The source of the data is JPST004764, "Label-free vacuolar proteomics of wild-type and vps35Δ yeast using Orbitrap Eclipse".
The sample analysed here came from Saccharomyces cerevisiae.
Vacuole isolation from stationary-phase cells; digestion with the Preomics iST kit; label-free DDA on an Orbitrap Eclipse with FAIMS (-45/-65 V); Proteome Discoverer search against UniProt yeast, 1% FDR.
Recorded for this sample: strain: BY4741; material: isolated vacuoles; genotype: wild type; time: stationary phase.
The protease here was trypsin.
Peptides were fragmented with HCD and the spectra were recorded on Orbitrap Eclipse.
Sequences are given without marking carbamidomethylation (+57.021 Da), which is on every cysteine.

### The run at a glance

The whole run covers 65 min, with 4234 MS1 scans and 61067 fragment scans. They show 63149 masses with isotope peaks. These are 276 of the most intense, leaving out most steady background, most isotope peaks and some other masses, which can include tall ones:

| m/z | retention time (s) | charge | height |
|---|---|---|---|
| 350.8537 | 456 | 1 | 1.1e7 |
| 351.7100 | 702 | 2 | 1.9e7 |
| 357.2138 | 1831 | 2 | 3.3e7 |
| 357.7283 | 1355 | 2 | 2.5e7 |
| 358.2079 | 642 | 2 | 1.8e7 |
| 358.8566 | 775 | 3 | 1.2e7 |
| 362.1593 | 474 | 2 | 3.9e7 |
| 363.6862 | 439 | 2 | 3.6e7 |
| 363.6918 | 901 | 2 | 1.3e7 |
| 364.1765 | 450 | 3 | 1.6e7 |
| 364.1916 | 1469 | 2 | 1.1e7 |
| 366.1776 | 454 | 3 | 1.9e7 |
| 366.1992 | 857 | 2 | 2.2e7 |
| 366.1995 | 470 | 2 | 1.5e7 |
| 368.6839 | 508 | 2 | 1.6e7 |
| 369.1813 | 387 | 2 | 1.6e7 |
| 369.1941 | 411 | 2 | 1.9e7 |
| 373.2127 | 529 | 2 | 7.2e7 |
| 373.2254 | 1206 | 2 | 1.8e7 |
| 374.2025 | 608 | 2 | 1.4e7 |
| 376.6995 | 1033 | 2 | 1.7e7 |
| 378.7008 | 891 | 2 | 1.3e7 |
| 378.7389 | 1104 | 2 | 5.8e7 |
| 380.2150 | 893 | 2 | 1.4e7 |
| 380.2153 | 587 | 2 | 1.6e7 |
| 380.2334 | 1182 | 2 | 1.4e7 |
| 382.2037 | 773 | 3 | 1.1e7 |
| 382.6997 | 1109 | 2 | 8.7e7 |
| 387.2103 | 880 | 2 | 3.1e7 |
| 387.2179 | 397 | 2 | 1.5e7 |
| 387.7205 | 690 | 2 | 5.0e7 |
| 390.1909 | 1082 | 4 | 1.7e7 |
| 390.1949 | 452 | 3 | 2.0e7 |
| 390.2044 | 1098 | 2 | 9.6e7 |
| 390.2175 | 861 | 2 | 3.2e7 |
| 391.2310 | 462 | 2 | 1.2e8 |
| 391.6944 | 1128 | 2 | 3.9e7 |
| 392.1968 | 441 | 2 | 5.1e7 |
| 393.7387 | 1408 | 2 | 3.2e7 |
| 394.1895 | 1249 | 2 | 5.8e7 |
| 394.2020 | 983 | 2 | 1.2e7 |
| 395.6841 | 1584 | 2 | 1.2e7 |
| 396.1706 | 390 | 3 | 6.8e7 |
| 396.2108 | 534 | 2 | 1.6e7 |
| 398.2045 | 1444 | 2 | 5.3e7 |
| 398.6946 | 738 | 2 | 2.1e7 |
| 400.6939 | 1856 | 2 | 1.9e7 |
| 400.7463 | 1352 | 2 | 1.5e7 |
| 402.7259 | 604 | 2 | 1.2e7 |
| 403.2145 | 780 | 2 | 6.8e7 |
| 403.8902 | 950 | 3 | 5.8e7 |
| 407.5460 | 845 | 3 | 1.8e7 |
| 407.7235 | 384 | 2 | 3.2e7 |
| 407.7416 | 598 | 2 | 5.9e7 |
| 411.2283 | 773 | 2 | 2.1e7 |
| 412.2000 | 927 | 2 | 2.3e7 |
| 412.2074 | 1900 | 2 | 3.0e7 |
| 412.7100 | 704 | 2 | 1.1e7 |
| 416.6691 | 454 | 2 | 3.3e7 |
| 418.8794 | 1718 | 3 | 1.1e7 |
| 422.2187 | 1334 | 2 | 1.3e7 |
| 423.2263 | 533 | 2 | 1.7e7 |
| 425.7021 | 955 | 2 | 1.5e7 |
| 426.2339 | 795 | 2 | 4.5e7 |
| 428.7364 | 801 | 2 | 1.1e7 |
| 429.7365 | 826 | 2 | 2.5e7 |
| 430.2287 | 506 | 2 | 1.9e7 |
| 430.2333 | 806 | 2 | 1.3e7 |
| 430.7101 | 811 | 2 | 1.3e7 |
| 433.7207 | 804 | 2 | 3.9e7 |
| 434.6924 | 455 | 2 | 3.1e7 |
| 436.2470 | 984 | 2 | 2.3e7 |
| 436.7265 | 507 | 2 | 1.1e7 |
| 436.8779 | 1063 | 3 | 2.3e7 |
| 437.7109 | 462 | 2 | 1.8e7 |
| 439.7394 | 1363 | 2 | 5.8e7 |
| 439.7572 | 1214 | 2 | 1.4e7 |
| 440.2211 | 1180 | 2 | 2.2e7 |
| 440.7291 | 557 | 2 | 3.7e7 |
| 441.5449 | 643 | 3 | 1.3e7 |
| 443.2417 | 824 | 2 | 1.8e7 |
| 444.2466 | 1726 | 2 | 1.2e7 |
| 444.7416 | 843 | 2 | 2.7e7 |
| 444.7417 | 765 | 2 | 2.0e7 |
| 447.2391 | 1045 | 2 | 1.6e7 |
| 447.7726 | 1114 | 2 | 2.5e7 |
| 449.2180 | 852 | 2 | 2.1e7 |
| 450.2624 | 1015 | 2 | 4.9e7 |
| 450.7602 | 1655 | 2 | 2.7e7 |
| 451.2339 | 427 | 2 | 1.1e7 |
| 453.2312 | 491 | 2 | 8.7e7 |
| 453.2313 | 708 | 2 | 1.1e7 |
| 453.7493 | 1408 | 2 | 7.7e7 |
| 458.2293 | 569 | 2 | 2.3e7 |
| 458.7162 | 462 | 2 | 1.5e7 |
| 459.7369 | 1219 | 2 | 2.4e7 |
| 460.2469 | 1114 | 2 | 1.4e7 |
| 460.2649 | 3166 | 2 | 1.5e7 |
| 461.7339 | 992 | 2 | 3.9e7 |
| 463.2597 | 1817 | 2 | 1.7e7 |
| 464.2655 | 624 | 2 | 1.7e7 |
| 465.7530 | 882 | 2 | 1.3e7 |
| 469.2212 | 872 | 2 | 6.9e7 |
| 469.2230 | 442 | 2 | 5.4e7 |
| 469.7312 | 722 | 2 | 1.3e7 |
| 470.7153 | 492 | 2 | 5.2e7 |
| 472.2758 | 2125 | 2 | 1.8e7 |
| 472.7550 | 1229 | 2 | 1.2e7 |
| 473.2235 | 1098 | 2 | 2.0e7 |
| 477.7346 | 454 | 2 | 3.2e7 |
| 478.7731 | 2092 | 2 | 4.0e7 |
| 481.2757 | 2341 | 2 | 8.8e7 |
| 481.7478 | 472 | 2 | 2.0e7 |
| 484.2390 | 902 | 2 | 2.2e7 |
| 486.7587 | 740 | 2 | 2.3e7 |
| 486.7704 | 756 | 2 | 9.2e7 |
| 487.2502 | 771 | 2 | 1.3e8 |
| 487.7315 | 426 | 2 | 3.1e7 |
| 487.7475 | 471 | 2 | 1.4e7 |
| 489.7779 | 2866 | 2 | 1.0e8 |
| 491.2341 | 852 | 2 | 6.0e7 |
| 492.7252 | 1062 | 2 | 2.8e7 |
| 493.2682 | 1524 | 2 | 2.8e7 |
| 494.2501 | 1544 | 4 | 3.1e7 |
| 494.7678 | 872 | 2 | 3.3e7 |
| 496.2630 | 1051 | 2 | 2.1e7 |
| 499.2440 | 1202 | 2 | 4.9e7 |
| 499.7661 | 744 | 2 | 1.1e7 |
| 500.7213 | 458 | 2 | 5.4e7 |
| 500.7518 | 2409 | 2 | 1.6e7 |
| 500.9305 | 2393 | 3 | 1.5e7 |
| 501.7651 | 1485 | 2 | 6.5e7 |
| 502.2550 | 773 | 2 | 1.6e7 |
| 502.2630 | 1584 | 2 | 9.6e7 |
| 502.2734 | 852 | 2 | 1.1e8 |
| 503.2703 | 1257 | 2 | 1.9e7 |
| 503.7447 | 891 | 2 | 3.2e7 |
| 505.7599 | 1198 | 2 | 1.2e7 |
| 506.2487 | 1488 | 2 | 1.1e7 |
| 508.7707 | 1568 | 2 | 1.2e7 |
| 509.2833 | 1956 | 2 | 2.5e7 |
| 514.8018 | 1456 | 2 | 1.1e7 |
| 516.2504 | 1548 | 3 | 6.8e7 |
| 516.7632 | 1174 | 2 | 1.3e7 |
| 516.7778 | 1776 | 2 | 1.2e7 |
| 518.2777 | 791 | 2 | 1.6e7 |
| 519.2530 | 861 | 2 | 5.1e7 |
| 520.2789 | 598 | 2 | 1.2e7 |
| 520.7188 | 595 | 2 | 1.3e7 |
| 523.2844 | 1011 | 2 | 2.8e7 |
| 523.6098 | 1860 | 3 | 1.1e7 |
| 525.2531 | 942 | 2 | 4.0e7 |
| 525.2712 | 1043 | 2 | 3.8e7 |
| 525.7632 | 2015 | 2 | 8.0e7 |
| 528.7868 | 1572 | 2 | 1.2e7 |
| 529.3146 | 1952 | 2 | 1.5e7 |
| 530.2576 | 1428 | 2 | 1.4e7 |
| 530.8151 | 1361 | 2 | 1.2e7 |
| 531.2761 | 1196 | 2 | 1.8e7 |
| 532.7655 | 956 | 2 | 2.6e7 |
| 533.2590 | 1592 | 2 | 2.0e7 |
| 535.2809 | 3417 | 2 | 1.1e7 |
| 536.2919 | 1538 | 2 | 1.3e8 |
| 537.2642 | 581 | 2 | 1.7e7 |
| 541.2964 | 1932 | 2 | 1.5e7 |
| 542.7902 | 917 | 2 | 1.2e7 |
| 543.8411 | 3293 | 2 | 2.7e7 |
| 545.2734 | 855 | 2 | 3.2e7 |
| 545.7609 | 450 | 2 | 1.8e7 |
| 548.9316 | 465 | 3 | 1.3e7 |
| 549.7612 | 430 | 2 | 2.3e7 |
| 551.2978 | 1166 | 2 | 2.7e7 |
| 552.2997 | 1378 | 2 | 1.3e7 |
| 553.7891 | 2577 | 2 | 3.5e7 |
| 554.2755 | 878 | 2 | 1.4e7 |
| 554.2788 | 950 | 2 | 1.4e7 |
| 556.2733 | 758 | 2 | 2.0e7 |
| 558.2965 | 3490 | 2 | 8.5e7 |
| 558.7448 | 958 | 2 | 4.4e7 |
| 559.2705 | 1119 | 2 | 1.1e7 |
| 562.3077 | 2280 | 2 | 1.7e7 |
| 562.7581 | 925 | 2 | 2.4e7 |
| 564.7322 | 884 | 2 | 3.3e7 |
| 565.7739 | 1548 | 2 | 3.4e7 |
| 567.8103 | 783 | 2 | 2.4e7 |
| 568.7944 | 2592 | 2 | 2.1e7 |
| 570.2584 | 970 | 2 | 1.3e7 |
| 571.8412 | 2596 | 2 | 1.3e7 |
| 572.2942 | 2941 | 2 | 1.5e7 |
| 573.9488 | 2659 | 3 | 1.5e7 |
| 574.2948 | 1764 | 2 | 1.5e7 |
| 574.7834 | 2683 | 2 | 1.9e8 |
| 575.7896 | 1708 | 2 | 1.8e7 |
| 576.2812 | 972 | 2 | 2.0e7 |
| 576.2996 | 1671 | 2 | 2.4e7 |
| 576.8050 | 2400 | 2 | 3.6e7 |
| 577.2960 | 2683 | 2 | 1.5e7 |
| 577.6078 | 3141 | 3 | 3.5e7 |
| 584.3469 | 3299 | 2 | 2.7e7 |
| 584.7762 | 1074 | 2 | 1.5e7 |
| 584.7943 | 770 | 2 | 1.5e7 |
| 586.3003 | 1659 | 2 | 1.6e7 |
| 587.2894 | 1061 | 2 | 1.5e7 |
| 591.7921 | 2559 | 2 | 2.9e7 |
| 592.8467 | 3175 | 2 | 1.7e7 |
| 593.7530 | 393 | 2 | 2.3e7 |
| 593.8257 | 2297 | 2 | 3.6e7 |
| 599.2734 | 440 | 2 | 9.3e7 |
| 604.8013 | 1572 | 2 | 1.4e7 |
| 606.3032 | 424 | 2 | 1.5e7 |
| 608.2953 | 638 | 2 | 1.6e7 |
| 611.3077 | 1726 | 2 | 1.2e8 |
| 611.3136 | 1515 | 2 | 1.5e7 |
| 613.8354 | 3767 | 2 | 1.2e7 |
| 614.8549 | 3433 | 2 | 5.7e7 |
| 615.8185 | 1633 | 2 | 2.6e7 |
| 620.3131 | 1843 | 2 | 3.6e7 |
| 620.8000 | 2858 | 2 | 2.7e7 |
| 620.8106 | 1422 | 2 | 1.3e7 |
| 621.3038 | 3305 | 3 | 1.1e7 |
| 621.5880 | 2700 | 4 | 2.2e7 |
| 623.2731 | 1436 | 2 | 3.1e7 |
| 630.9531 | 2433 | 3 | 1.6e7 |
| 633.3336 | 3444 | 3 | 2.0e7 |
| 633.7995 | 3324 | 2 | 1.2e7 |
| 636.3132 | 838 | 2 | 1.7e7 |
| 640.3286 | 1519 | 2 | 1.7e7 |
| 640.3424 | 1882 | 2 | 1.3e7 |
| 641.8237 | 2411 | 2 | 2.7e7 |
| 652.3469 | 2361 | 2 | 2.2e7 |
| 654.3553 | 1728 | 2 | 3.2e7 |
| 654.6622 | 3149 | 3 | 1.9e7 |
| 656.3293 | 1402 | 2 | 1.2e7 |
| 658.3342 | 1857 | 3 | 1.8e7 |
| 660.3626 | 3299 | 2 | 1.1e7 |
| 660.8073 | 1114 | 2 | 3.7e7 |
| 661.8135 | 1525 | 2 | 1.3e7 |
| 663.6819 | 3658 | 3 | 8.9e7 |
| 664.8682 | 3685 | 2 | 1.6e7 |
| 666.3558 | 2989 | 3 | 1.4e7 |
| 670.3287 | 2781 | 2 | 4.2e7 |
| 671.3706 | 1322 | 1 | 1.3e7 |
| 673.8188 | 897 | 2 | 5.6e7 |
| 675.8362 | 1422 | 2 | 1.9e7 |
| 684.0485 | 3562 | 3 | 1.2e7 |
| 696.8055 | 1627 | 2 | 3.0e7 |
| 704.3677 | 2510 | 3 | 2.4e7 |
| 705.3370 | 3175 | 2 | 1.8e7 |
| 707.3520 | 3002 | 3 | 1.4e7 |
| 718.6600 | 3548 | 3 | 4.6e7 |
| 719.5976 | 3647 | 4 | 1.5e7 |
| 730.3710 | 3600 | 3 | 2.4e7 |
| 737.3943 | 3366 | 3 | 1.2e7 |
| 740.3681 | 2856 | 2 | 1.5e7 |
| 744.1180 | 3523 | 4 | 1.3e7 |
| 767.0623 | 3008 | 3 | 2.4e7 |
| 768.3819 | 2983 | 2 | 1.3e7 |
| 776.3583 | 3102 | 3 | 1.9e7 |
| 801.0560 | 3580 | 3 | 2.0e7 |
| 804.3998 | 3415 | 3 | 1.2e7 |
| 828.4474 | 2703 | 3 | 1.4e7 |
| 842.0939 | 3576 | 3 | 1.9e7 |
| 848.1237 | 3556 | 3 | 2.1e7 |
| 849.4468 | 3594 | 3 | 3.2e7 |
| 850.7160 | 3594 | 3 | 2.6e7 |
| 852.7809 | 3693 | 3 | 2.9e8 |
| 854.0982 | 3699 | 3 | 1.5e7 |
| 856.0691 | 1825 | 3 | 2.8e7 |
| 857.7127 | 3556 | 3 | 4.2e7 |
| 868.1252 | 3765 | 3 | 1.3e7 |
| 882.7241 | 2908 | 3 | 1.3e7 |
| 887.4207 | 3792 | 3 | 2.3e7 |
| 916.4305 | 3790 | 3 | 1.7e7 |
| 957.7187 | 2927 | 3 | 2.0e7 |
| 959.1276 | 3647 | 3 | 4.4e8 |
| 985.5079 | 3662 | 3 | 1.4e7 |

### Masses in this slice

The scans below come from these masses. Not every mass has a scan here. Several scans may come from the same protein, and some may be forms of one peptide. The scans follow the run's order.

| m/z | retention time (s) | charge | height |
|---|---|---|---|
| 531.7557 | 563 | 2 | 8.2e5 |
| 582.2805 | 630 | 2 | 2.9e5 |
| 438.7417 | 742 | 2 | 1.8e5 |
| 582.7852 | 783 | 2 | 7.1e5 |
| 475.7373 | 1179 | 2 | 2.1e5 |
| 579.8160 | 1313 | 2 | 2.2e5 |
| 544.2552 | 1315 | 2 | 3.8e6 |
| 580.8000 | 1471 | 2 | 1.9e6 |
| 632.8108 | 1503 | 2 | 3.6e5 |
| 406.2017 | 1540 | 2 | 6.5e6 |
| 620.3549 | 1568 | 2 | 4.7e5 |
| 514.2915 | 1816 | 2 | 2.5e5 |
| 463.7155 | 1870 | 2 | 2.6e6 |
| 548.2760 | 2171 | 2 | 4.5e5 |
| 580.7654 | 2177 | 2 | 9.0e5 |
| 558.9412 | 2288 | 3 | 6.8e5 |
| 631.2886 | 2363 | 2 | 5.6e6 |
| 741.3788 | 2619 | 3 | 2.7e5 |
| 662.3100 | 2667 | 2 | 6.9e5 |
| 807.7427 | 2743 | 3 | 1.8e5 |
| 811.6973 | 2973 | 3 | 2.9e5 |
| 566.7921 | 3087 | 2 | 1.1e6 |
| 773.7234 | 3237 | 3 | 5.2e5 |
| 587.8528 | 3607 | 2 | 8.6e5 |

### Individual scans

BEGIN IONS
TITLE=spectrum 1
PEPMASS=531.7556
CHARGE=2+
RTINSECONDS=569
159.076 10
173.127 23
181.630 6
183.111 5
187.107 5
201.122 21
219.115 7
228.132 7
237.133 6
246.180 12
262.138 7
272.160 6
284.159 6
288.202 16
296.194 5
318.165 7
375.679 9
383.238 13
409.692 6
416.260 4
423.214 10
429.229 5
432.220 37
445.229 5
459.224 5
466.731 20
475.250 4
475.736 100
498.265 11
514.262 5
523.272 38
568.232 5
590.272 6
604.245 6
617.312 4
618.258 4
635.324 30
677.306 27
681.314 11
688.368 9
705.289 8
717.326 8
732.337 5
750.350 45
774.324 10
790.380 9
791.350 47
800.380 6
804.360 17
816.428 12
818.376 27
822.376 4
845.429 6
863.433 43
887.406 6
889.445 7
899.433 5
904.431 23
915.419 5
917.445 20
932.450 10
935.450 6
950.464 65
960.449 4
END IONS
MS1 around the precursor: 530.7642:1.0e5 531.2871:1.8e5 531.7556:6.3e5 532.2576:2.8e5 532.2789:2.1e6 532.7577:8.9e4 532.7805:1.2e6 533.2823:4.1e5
Sequence: SALNSDNVDK (0.99)
Fragment matches:
159.076 → b2
262.138 → y2
272.160 → b3
475.250 → y4
590.272 → y5
677.306 → y6
774.324 → y7-NH3
791.350 → y7
887.406 → y8-NH3
904.431 → y8

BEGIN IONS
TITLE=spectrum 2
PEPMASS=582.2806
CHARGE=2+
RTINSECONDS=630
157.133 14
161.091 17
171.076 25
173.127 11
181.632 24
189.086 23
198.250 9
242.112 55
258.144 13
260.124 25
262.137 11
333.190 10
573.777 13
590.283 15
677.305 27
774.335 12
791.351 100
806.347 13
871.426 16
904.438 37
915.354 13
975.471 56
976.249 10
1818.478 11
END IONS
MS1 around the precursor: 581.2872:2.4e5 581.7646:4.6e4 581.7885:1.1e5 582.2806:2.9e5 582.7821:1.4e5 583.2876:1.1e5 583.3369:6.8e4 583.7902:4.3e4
Relative to scan 1, the neutral mass is about 101.05 Da heavier. Recurring here: scan 1's y2, y5, y6, y7 and y8. Moved by the same mass: scan 1's b2 to 260.124 (b3 here).
Sequence: TSALNSDNVDK (0.99)
Fragment matches:
161.091 → a2
171.076 → b2-H2O
189.086 → b2
242.112 → b3-H2O
260.124 → b3
262.137 → y2
573.777 → prec-NH3^2
590.283 → y5
677.305 → y6
774.335 → y7-NH3
791.351 → y7
904.438 → y8
975.471 → y9

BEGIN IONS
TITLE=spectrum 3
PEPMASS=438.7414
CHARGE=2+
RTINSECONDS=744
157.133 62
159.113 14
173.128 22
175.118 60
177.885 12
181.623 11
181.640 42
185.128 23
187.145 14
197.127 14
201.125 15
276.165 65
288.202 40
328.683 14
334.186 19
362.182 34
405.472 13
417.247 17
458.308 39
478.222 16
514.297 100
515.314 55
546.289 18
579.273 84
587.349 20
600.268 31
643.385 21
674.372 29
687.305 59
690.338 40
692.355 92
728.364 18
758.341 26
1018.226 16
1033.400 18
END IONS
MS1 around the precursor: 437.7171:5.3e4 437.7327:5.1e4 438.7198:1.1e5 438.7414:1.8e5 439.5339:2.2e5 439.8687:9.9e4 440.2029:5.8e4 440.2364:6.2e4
Sequence: AIITSDTR (0.98)
Fragment matches:
157.133 → a2
175.118 → y1
185.128 → b2
276.165 → y2
478.222 → y4
579.273 → y5
692.355 → y6

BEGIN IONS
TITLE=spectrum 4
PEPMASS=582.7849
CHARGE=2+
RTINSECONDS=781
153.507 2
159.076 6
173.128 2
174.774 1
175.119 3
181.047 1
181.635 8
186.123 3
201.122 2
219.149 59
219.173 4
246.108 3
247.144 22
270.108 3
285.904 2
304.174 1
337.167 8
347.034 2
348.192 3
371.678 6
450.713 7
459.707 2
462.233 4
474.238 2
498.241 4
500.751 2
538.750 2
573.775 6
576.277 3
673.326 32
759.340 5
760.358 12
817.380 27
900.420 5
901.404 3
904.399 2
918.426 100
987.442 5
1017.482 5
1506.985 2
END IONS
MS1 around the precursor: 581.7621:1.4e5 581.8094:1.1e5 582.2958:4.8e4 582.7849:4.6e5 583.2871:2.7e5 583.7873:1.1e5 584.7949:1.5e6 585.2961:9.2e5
Sequence: FVTGSPNGTER (0.99)
Fragment matches:
159.076 → TG internal
173.128 → VT-CO internal
175.119 → y1
201.122 → VT internal
219.149 → a2
246.108 → TGS internal
247.144 → b2
337.167 → y6^2
348.192 → b3
371.678 → y7-H2O^2
450.713 → y9-H2O^2
462.233 → y4
474.238 → b5-H2O
573.775 → prec-H2O^2
576.277 → y5
673.326 → y6
760.358 → b8
817.380 → y8
900.420 → y9-H2O
901.404 → y9-NH3
918.426 → y9
1017.482 → y10

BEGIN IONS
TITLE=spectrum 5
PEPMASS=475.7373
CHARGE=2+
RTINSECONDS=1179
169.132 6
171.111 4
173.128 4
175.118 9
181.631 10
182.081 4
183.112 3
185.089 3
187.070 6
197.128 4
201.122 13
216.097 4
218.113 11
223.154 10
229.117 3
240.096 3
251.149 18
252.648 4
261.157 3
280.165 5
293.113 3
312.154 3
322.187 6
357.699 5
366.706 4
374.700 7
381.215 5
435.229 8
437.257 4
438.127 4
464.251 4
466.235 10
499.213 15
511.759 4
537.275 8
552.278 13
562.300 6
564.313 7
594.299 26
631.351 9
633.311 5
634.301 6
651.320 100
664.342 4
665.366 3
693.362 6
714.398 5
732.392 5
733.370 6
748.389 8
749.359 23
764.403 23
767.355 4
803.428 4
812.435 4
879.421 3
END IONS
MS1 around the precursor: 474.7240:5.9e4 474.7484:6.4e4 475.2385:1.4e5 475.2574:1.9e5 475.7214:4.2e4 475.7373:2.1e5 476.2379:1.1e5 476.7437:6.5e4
Sequence: ADLGGTNFR (0.99)
Fragment matches:
175.118 → y1
187.070 → b2
216.097 → GGT internal
322.187 → y2
537.275 → y4
594.299 → y5
633.311 → y6-H2O
634.301 → y6-NH3
651.320 → y6
764.403 → y7
879.421 → y8

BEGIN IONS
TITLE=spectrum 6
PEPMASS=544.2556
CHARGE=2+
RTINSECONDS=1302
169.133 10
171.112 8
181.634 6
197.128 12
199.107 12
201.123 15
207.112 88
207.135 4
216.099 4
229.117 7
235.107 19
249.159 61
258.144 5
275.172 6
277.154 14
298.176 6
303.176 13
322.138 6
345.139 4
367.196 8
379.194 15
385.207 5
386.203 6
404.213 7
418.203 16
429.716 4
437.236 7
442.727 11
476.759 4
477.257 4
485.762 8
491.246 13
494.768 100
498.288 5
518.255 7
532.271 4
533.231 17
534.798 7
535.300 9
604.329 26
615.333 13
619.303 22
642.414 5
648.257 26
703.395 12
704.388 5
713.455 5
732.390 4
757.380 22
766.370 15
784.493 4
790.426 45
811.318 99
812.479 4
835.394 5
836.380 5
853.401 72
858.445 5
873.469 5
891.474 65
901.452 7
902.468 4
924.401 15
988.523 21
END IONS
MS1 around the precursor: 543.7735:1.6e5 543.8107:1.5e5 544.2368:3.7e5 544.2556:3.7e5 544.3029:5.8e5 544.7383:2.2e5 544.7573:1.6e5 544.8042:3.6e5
Sequence: none found
Several fragments fit a peptide of similar m/z: VPTSVLSGAEK [z=2] - b2 197.128, b3 298.176, b4 385.207, y4 404.213, y5 491.246, y6 604.329, y7 703.395, y8 790.426, y9 891.474

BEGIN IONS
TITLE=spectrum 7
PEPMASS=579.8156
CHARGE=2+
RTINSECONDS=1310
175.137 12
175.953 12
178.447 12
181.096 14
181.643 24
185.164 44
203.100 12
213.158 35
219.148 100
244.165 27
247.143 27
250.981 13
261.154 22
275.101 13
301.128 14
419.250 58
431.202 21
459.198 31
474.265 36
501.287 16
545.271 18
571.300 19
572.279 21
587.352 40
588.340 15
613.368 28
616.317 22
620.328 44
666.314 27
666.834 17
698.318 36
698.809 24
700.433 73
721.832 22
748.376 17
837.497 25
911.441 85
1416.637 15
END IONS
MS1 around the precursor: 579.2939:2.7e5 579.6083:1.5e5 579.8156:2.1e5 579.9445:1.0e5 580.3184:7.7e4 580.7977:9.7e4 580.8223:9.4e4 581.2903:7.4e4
Sequence: SAYHLIGGVGGK (0.90)
Fragment matches:
261.154 → y3
419.250 → y9^2
431.202 → a4
459.198 → b4
474.265 → y6
571.300 → prec-NH3^2
572.279 → b5
587.352 → y7
700.433 → y8
837.497 → y9

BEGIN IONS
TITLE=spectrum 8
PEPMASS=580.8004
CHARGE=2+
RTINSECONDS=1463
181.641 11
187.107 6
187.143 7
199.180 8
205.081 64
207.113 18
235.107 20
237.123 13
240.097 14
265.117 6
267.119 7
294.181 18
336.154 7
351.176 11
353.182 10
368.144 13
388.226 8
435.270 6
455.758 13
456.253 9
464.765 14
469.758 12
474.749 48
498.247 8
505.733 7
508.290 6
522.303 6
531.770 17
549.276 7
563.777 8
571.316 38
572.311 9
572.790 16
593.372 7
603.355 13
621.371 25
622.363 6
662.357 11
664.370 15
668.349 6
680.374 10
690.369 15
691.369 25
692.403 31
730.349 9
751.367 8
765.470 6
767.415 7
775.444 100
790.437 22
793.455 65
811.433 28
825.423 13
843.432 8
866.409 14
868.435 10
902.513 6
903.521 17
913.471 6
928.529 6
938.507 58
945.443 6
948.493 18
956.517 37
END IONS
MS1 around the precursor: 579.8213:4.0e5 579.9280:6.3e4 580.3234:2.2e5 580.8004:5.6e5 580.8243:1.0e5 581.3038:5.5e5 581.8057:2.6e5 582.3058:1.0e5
Sequence: LIAHSVATYAD (0.99)
Fragment matches:
187.107 → SV internal
199.180 → a2
205.081 → y2
207.113 → YA-CO internal
235.107 → YA internal
237.123 → TY-CO internal
265.117 → TY internal
336.154 → ATY internal
368.144 → y3
388.226 → b8-H2O^2
435.270 → b4
469.758 → b9-H2O^2
522.303 → b5
593.372 → a6
603.355 → b6-H2O
621.371 → b6
692.403 → b7
775.444 → b8-H2O
793.455 → b8
928.529 → a9
938.507 → b9-H2O
956.517 → b9

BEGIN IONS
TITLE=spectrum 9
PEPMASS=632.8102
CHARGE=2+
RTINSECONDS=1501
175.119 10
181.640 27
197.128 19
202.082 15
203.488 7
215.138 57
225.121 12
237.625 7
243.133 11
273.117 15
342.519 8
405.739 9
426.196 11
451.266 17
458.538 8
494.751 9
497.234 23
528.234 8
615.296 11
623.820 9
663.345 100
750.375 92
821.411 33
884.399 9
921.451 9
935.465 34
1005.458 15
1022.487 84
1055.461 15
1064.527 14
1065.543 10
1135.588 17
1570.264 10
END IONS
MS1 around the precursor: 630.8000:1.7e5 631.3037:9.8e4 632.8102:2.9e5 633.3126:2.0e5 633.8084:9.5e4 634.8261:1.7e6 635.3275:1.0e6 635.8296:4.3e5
Sequence: ELSNASPDYIR (0.99)
Fragment matches:
175.119 → y1
202.082 → SN internal
215.138 → a2
225.121 → b2-H2O
243.133 → b2
273.117 → SNA internal
426.196 → b4-H2O
451.266 → y3
497.234 → b5-H2O
663.345 → y5
750.375 → y6
821.411 → y7
935.465 → y8
1005.458 → y9-NH3
1022.487 → y9

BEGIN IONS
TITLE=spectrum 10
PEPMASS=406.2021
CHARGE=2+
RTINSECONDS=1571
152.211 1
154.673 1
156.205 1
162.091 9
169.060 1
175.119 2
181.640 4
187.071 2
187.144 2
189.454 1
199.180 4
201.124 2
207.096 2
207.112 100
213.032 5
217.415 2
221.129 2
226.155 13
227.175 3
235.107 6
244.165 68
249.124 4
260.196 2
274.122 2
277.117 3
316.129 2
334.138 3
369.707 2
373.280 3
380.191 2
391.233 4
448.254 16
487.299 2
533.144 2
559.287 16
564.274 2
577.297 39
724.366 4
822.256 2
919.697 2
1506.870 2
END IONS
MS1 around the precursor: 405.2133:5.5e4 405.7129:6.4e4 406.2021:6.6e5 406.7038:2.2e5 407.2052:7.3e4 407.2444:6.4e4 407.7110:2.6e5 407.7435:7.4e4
Sequence: SFEGFPK (0.99)
Fragment matches:
169.060 → EG-H2O internal
187.071 → EG internal
207.112 → a2
226.155 → y2-H2O
235.107 → b2
244.165 → y2
249.124 → FE-CO internal
277.117 → FE internal
316.129 → FEG-H2O internal
334.138 → FEG internal
391.233 → y3
448.254 → y4
559.287 → y5-H2O
577.297 → y5
724.366 → y6

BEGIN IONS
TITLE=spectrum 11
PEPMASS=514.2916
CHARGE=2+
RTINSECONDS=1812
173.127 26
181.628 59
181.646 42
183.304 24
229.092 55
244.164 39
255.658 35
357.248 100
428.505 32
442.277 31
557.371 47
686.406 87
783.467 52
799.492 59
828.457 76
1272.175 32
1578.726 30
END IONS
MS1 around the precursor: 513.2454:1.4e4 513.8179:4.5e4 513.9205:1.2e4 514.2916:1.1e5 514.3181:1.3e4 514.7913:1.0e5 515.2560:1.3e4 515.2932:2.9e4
Sequence: NNLESLPLK (0.99)
Fragment matches:
229.092 → b2
357.248 → y3
686.406 → y6
799.492 → y7

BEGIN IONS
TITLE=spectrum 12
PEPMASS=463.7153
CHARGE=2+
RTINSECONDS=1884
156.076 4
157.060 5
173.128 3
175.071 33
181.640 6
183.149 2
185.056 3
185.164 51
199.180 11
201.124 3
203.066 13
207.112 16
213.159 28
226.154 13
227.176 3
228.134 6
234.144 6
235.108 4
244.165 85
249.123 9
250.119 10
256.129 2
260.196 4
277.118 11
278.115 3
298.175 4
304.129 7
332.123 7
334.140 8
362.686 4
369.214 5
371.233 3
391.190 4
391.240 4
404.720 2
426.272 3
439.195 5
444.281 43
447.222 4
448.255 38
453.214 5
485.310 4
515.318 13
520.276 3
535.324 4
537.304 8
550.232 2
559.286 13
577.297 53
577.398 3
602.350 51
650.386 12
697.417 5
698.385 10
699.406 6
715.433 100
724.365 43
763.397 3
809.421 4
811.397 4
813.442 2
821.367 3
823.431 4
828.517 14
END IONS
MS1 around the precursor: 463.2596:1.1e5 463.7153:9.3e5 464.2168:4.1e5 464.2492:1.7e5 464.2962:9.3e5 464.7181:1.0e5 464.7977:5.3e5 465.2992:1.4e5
Relative to scan 10, the neutral mass is about 115.03 Da heavier. Shared peaks include scan 10's y2, y4, y5 and y6.
Sequence: DSFEGFPK (0.99)
Fragment matches:
175.071 → a2
185.056 → b2-H2O
203.066 → b2
226.154 → y2-H2O
244.165 → y2
332.123 → b3-H2O
334.140 → FEG internal
362.686 → y6^2
448.255 → y4
559.286 → y5-H2O
577.297 → y5
724.365 → y6
811.397 → y7

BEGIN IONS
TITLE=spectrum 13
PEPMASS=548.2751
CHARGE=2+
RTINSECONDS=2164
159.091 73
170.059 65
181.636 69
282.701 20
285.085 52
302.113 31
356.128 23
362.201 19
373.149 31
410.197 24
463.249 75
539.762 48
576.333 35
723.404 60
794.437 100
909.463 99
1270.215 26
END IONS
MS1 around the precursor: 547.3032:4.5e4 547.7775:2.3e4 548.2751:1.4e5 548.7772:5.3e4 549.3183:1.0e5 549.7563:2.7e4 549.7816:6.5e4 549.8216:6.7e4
Sequence: WDAFITNTK (0.99)
Fragment matches:
159.091 → immonium W
302.113 → b2
362.201 → y3
373.149 → b3
463.249 → y4
539.762 → prec-NH3^2
576.333 → y5
723.404 → y6
794.437 → y7
909.463 → y8

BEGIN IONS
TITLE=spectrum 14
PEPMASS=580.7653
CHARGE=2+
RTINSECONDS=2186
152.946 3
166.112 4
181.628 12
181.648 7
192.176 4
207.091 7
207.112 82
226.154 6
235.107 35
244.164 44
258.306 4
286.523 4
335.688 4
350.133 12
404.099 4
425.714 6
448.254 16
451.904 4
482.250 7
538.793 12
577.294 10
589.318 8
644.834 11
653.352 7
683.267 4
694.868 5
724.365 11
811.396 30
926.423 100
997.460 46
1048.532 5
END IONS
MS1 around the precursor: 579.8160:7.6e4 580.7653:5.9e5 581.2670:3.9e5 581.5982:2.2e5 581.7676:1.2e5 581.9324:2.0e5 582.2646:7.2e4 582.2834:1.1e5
Relative to scan 12, this peptide measures about 234.10 Da heavier. Recurring here: scan 12's y2, y4, y5, y6 and y7.
Sequence: YADSFEGFPK (0.99)
Fragment matches:
207.112 → a2
226.154 → y2-H2O
235.107 → b2
244.164 → y2
350.133 → b3
448.254 → y4
577.294 → y5
724.365 → y6
811.396 → y7
926.423 → y8
997.460 → y9

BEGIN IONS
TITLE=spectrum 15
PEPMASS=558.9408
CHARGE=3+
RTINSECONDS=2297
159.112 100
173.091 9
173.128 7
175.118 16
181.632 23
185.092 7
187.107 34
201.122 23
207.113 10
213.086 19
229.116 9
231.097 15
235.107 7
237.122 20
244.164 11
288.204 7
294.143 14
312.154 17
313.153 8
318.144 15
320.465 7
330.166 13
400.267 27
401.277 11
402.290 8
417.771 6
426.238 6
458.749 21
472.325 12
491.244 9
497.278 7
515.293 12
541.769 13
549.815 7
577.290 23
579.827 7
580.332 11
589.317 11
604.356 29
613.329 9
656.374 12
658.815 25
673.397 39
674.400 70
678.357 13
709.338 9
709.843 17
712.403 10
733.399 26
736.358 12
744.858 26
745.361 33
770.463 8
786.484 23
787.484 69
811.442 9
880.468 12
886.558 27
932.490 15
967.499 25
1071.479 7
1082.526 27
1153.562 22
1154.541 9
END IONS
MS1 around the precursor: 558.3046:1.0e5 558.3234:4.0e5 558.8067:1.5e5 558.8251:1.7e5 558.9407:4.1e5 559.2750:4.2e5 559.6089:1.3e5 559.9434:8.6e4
Sequence: SVATYADSFEGFPKR (0.99)
Fragment matches:
159.112 → a2
175.118 → y1
187.107 → b2
400.267 → y3
541.769 → y9^2
577.290 → y10^2
604.356 → y5
658.815 → y11^2
709.338 → y12^2
733.399 → y6
744.858 → y13^2
745.361 → y13^2 isotope
880.468 → y7
967.499 → y8
1082.526 → y9
1153.562 → y10

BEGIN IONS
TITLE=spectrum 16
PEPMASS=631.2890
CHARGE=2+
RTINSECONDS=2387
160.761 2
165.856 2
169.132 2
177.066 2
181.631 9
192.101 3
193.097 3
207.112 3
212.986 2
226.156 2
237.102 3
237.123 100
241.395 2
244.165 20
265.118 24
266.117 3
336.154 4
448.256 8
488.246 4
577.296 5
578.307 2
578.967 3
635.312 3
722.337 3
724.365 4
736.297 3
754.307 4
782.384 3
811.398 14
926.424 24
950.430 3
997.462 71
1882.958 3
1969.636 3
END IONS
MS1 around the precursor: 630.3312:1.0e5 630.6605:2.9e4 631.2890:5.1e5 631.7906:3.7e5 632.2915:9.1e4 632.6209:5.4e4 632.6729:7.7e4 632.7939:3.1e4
Compared with scan 14, this peptide measures about 101.05 Da heavier. The peaks in common include scan 14's y2, y4, y5, y6, y7, y8 and y9. Shifted by that mass: scan 14's b2 to 336.154 (b3 here).
Sequence: TYADSFEGFPK (0.99)
Fragment matches:
226.156 → y2-H2O
237.123 → a2
244.165 → y2
265.118 → b2
336.154 → b3
448.256 → y4
577.296 → y5
724.365 → y6
811.398 → y7
926.424 → y8
997.462 → y9

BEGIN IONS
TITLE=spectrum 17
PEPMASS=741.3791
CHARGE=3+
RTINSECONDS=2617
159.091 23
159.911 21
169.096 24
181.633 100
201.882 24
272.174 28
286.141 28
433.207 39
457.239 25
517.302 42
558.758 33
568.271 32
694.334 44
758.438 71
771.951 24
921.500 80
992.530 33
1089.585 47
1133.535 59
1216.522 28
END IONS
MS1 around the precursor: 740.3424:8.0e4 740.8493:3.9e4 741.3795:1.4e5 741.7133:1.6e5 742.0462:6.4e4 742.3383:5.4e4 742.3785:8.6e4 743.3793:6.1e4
Sequence: WIEHQPLNDPAYIQLQEK (0.90)
Fragment matches:
159.091 → immonium W
169.096 → PA internal
272.174 → a2
517.302 → y4
558.758 → b9-NH3^2
694.334 → b5
758.438 → y6
921.500 → y7
992.530 → y8
1089.585 → y9
1133.535 → b9

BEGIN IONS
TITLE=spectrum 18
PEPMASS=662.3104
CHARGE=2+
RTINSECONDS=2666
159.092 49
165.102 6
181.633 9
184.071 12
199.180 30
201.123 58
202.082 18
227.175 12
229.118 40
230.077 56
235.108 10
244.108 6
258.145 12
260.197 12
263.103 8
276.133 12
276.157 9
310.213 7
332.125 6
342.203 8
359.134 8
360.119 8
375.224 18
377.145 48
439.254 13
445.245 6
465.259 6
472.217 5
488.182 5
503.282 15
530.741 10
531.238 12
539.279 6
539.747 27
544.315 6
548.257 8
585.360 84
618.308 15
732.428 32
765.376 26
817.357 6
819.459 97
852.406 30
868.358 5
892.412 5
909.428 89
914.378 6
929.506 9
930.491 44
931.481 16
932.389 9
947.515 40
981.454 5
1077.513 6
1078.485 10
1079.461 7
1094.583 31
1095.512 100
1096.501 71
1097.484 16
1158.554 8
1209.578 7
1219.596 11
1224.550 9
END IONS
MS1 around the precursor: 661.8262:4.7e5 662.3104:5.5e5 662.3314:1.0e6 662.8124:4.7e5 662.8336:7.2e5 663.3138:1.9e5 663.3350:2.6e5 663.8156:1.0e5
Sequence: VEWGSFDNELK (0.99)
Fragment matches:
159.092 → immonium W
201.123 → a2
229.118 → b2
260.197 → y2
377.145 → FDN internal
472.217 → b4
503.282 → y4
539.747 → y9-NH3^2
548.257 → y9^2
618.308 → y5
765.376 → y6
852.406 → y7
909.428 → y8
1078.485 → y9-NH3
1095.512 → y9
1224.550 → y10

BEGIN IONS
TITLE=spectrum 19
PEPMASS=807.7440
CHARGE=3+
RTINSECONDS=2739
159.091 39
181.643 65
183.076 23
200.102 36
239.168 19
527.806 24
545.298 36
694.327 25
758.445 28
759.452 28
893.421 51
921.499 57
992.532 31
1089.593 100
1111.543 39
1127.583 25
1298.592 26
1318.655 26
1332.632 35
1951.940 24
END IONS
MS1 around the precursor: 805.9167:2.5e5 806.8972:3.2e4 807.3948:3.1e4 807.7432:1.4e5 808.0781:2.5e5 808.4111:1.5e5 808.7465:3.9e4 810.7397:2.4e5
Compared with scan 17, this peptide measures about 199.09 Da heavier. Shared peaks include that scan's y7, y8 and y9. Moved by the same mass: that scan's b5 to 893.421 (b7 here), b9 to 1332.632 (b11 here).
Sequence: AQWIEHQPLNDPAYIQLQEK (0.90)
Fragment matches:
159.091 → immonium W
183.076 → b2-NH3
200.102 → b2
545.298 → y9^2
893.421 → b7
921.499 → y7
992.532 → y8
1089.593 → y9
1318.655 → y11
1332.632 → b11

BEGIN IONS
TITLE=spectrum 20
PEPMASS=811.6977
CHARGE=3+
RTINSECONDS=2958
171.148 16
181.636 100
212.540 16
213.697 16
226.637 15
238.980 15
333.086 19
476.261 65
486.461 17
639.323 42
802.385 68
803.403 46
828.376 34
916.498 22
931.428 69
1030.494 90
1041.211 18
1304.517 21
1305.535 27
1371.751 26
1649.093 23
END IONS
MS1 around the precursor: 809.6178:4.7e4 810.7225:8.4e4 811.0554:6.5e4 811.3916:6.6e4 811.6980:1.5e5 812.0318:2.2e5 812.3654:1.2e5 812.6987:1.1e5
Sequence: YHGEVEIGCDGSVVEYYPGFR (0.90)
Fragment matches:
333.086 → GCD internal
476.261 → y4
639.323 → y5
802.385 → y6
931.428 → y7
1030.494 → y8
1304.517 → b12

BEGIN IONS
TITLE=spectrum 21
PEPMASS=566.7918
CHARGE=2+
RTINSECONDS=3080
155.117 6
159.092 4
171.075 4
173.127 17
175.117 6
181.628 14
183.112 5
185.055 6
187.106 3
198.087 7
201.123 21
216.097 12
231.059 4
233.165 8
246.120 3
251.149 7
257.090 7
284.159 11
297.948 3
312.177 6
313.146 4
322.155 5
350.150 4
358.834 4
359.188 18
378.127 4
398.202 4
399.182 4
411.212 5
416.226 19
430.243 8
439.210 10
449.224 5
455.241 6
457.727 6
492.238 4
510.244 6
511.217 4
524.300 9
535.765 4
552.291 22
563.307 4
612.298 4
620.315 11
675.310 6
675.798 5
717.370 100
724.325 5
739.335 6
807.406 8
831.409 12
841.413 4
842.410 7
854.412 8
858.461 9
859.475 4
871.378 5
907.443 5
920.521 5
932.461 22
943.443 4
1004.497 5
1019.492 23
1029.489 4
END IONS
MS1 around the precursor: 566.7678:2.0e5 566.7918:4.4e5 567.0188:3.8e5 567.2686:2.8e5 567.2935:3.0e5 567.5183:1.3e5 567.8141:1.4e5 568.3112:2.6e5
Sequence: LSTNPGFHLF (0.99)
Fragment matches:
173.127 → a2
183.112 → b2-H2O
198.087 → TN-H2O internal
201.123 → b2
216.097 → TN internal
251.149 → HL internal
284.159 → b3-H2O
359.188 → y6^2
398.202 → b4-H2O
399.182 → b4-NH3
416.226 → y3
439.210 → PGFH internal
455.241 → GFHL internal
457.727 → y8-H2O^2
510.244 → y9^2
552.291 → PGFHL internal
620.315 → y5
831.409 → y7
854.412 → b8
932.461 → y8
1019.492 → y9

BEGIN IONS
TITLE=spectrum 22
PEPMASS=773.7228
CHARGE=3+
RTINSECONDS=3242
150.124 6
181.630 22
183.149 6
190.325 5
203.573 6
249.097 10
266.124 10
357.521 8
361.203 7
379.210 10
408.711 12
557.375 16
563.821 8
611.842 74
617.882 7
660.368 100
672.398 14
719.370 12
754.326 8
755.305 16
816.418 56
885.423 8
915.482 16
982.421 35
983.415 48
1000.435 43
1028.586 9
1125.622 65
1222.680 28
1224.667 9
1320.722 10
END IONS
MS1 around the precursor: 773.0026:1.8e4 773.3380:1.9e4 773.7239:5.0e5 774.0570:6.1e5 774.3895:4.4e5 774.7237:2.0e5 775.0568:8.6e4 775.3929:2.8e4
Sequence: QHLYDDIDPPPLNEDGLIVR (0.99)
Fragment matches:
249.097 → b2-NH3
266.124 → b2
361.203 → b3-H2O
379.210 → b3
557.375 → y5
611.842 → y11^2
660.368 → y12^2
672.398 → y6
755.305 → b6-NH3
915.482 → y8
982.421 → b8-H2O
983.415 → b8-NH3
1000.435 → b8
1028.586 → y9
1125.622 → y10
1222.680 → y11

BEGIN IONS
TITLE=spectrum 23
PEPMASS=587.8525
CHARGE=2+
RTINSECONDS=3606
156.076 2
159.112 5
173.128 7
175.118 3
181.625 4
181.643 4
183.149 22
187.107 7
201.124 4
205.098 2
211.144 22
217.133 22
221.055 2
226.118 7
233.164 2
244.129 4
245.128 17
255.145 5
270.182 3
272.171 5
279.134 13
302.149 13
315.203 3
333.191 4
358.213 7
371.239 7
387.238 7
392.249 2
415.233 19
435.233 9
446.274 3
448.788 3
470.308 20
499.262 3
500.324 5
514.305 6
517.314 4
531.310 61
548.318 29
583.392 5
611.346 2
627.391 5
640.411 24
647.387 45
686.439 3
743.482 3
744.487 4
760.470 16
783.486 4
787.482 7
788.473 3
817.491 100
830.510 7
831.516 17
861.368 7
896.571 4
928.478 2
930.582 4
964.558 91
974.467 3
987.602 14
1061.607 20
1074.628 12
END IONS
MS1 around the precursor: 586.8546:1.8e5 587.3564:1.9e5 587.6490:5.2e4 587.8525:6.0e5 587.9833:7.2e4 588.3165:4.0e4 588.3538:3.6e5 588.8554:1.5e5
Sequence: LPFGLVIRPY (0.99)
Fragment matches:
183.149 → a2
205.098 → FG internal
211.144 → b2
217.133 → PF-CO internal
245.128 → PF internal
270.182 → GLV internal
279.134 → y2
302.149 → PFG internal
358.213 → b3
387.238 → a4
415.233 → b4
435.233 → y3
448.788 → b8^2
514.305 → PFGLV internal
531.310 → y9^2
548.318 → y4
627.391 → b6
647.387 → y5
760.470 → y6
817.491 → y7
896.571 → b8
964.558 → y8
1061.607 → y9

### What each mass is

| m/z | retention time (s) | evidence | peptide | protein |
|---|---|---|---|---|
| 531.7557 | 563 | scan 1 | SALNSDNVDK | YPT32 |
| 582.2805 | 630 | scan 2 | TSALNSDNVDK | YPT32 |
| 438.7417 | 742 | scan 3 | AIITSDTR | SHS1 |
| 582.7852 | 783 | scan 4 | FVTGSPNGTER | GLK1 |
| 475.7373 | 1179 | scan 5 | ADLGGTNFR | GLK1 |
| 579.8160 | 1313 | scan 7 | SAYHLIGGVGGK | SEC24 |
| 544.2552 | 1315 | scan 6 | no label | - |
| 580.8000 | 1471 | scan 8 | LIAHSVATYAD | APE3 |
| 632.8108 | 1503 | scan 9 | ELSNASPDYIR | SEC24 |
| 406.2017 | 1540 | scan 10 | SFEGFPK | APE3 |
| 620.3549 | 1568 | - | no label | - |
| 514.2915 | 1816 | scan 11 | NNLESLPLK | SEC24 |
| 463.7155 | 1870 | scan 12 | DSFEGFPK | APE3 |
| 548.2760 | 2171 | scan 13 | WDAFITNTK | APE3 |
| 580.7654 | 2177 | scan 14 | YADSFEGFPK | APE3 |
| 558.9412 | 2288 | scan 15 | SVATYADSFEGFPKR | APE3 |
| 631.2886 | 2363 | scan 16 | TYADSFEGFPK | APE3 |
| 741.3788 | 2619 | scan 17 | WIEHQPLNDPAYIQLQEK | CSR1 |
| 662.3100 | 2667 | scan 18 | VEWGSFDNELK | GLK1 |
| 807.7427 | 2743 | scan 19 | AQWIEHQPLNDPAYIQLQEK | CSR1 |
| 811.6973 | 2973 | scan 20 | YHGEVEIGCDGSVVEYYPGFR | GLK1 |
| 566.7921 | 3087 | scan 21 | LSTNPGFHLF | GLK1 |
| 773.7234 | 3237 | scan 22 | QHLYDDIDPPPLNEDGLIVR | SEC24 |
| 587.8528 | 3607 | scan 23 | LPFGLVIRPY | SEC24 |

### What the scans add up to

- Scans 1 and 2: 2 peptides of GTP-binding protein YPT32/YPT11 (YPT32, P51996). These scans cover residues 155-165 of its 222 residues.
- Scans 4, 5, 18, 20 and 21: 5 peptides of Glucokinase-1 (GLK1, P17709). These scans cover residues 68-78, 84-92, 288-298, 313-322 and 440-460 of its 500 residues.
- Scans 7, 9, 11, 22 and 23: 5 peptides of Protein transport protein SEC24 (SEC24, P40482). These scans cover residues 173-183, 201-230, 430-441 and 738-746 of its 926 residues.
- Scans 8, 10, 12, 13, 14, 15 and 16: 7 peptides of Aminopeptidase Y (APE3, P37302). These scans cover residues 483-510 of its 537 residues.
- Scans 17 and 19: 2 peptides of Phosphatidylinositol transfer protein CSR1 (CSR1, Q06705). These scans cover residues 356-375 of its 408 residues.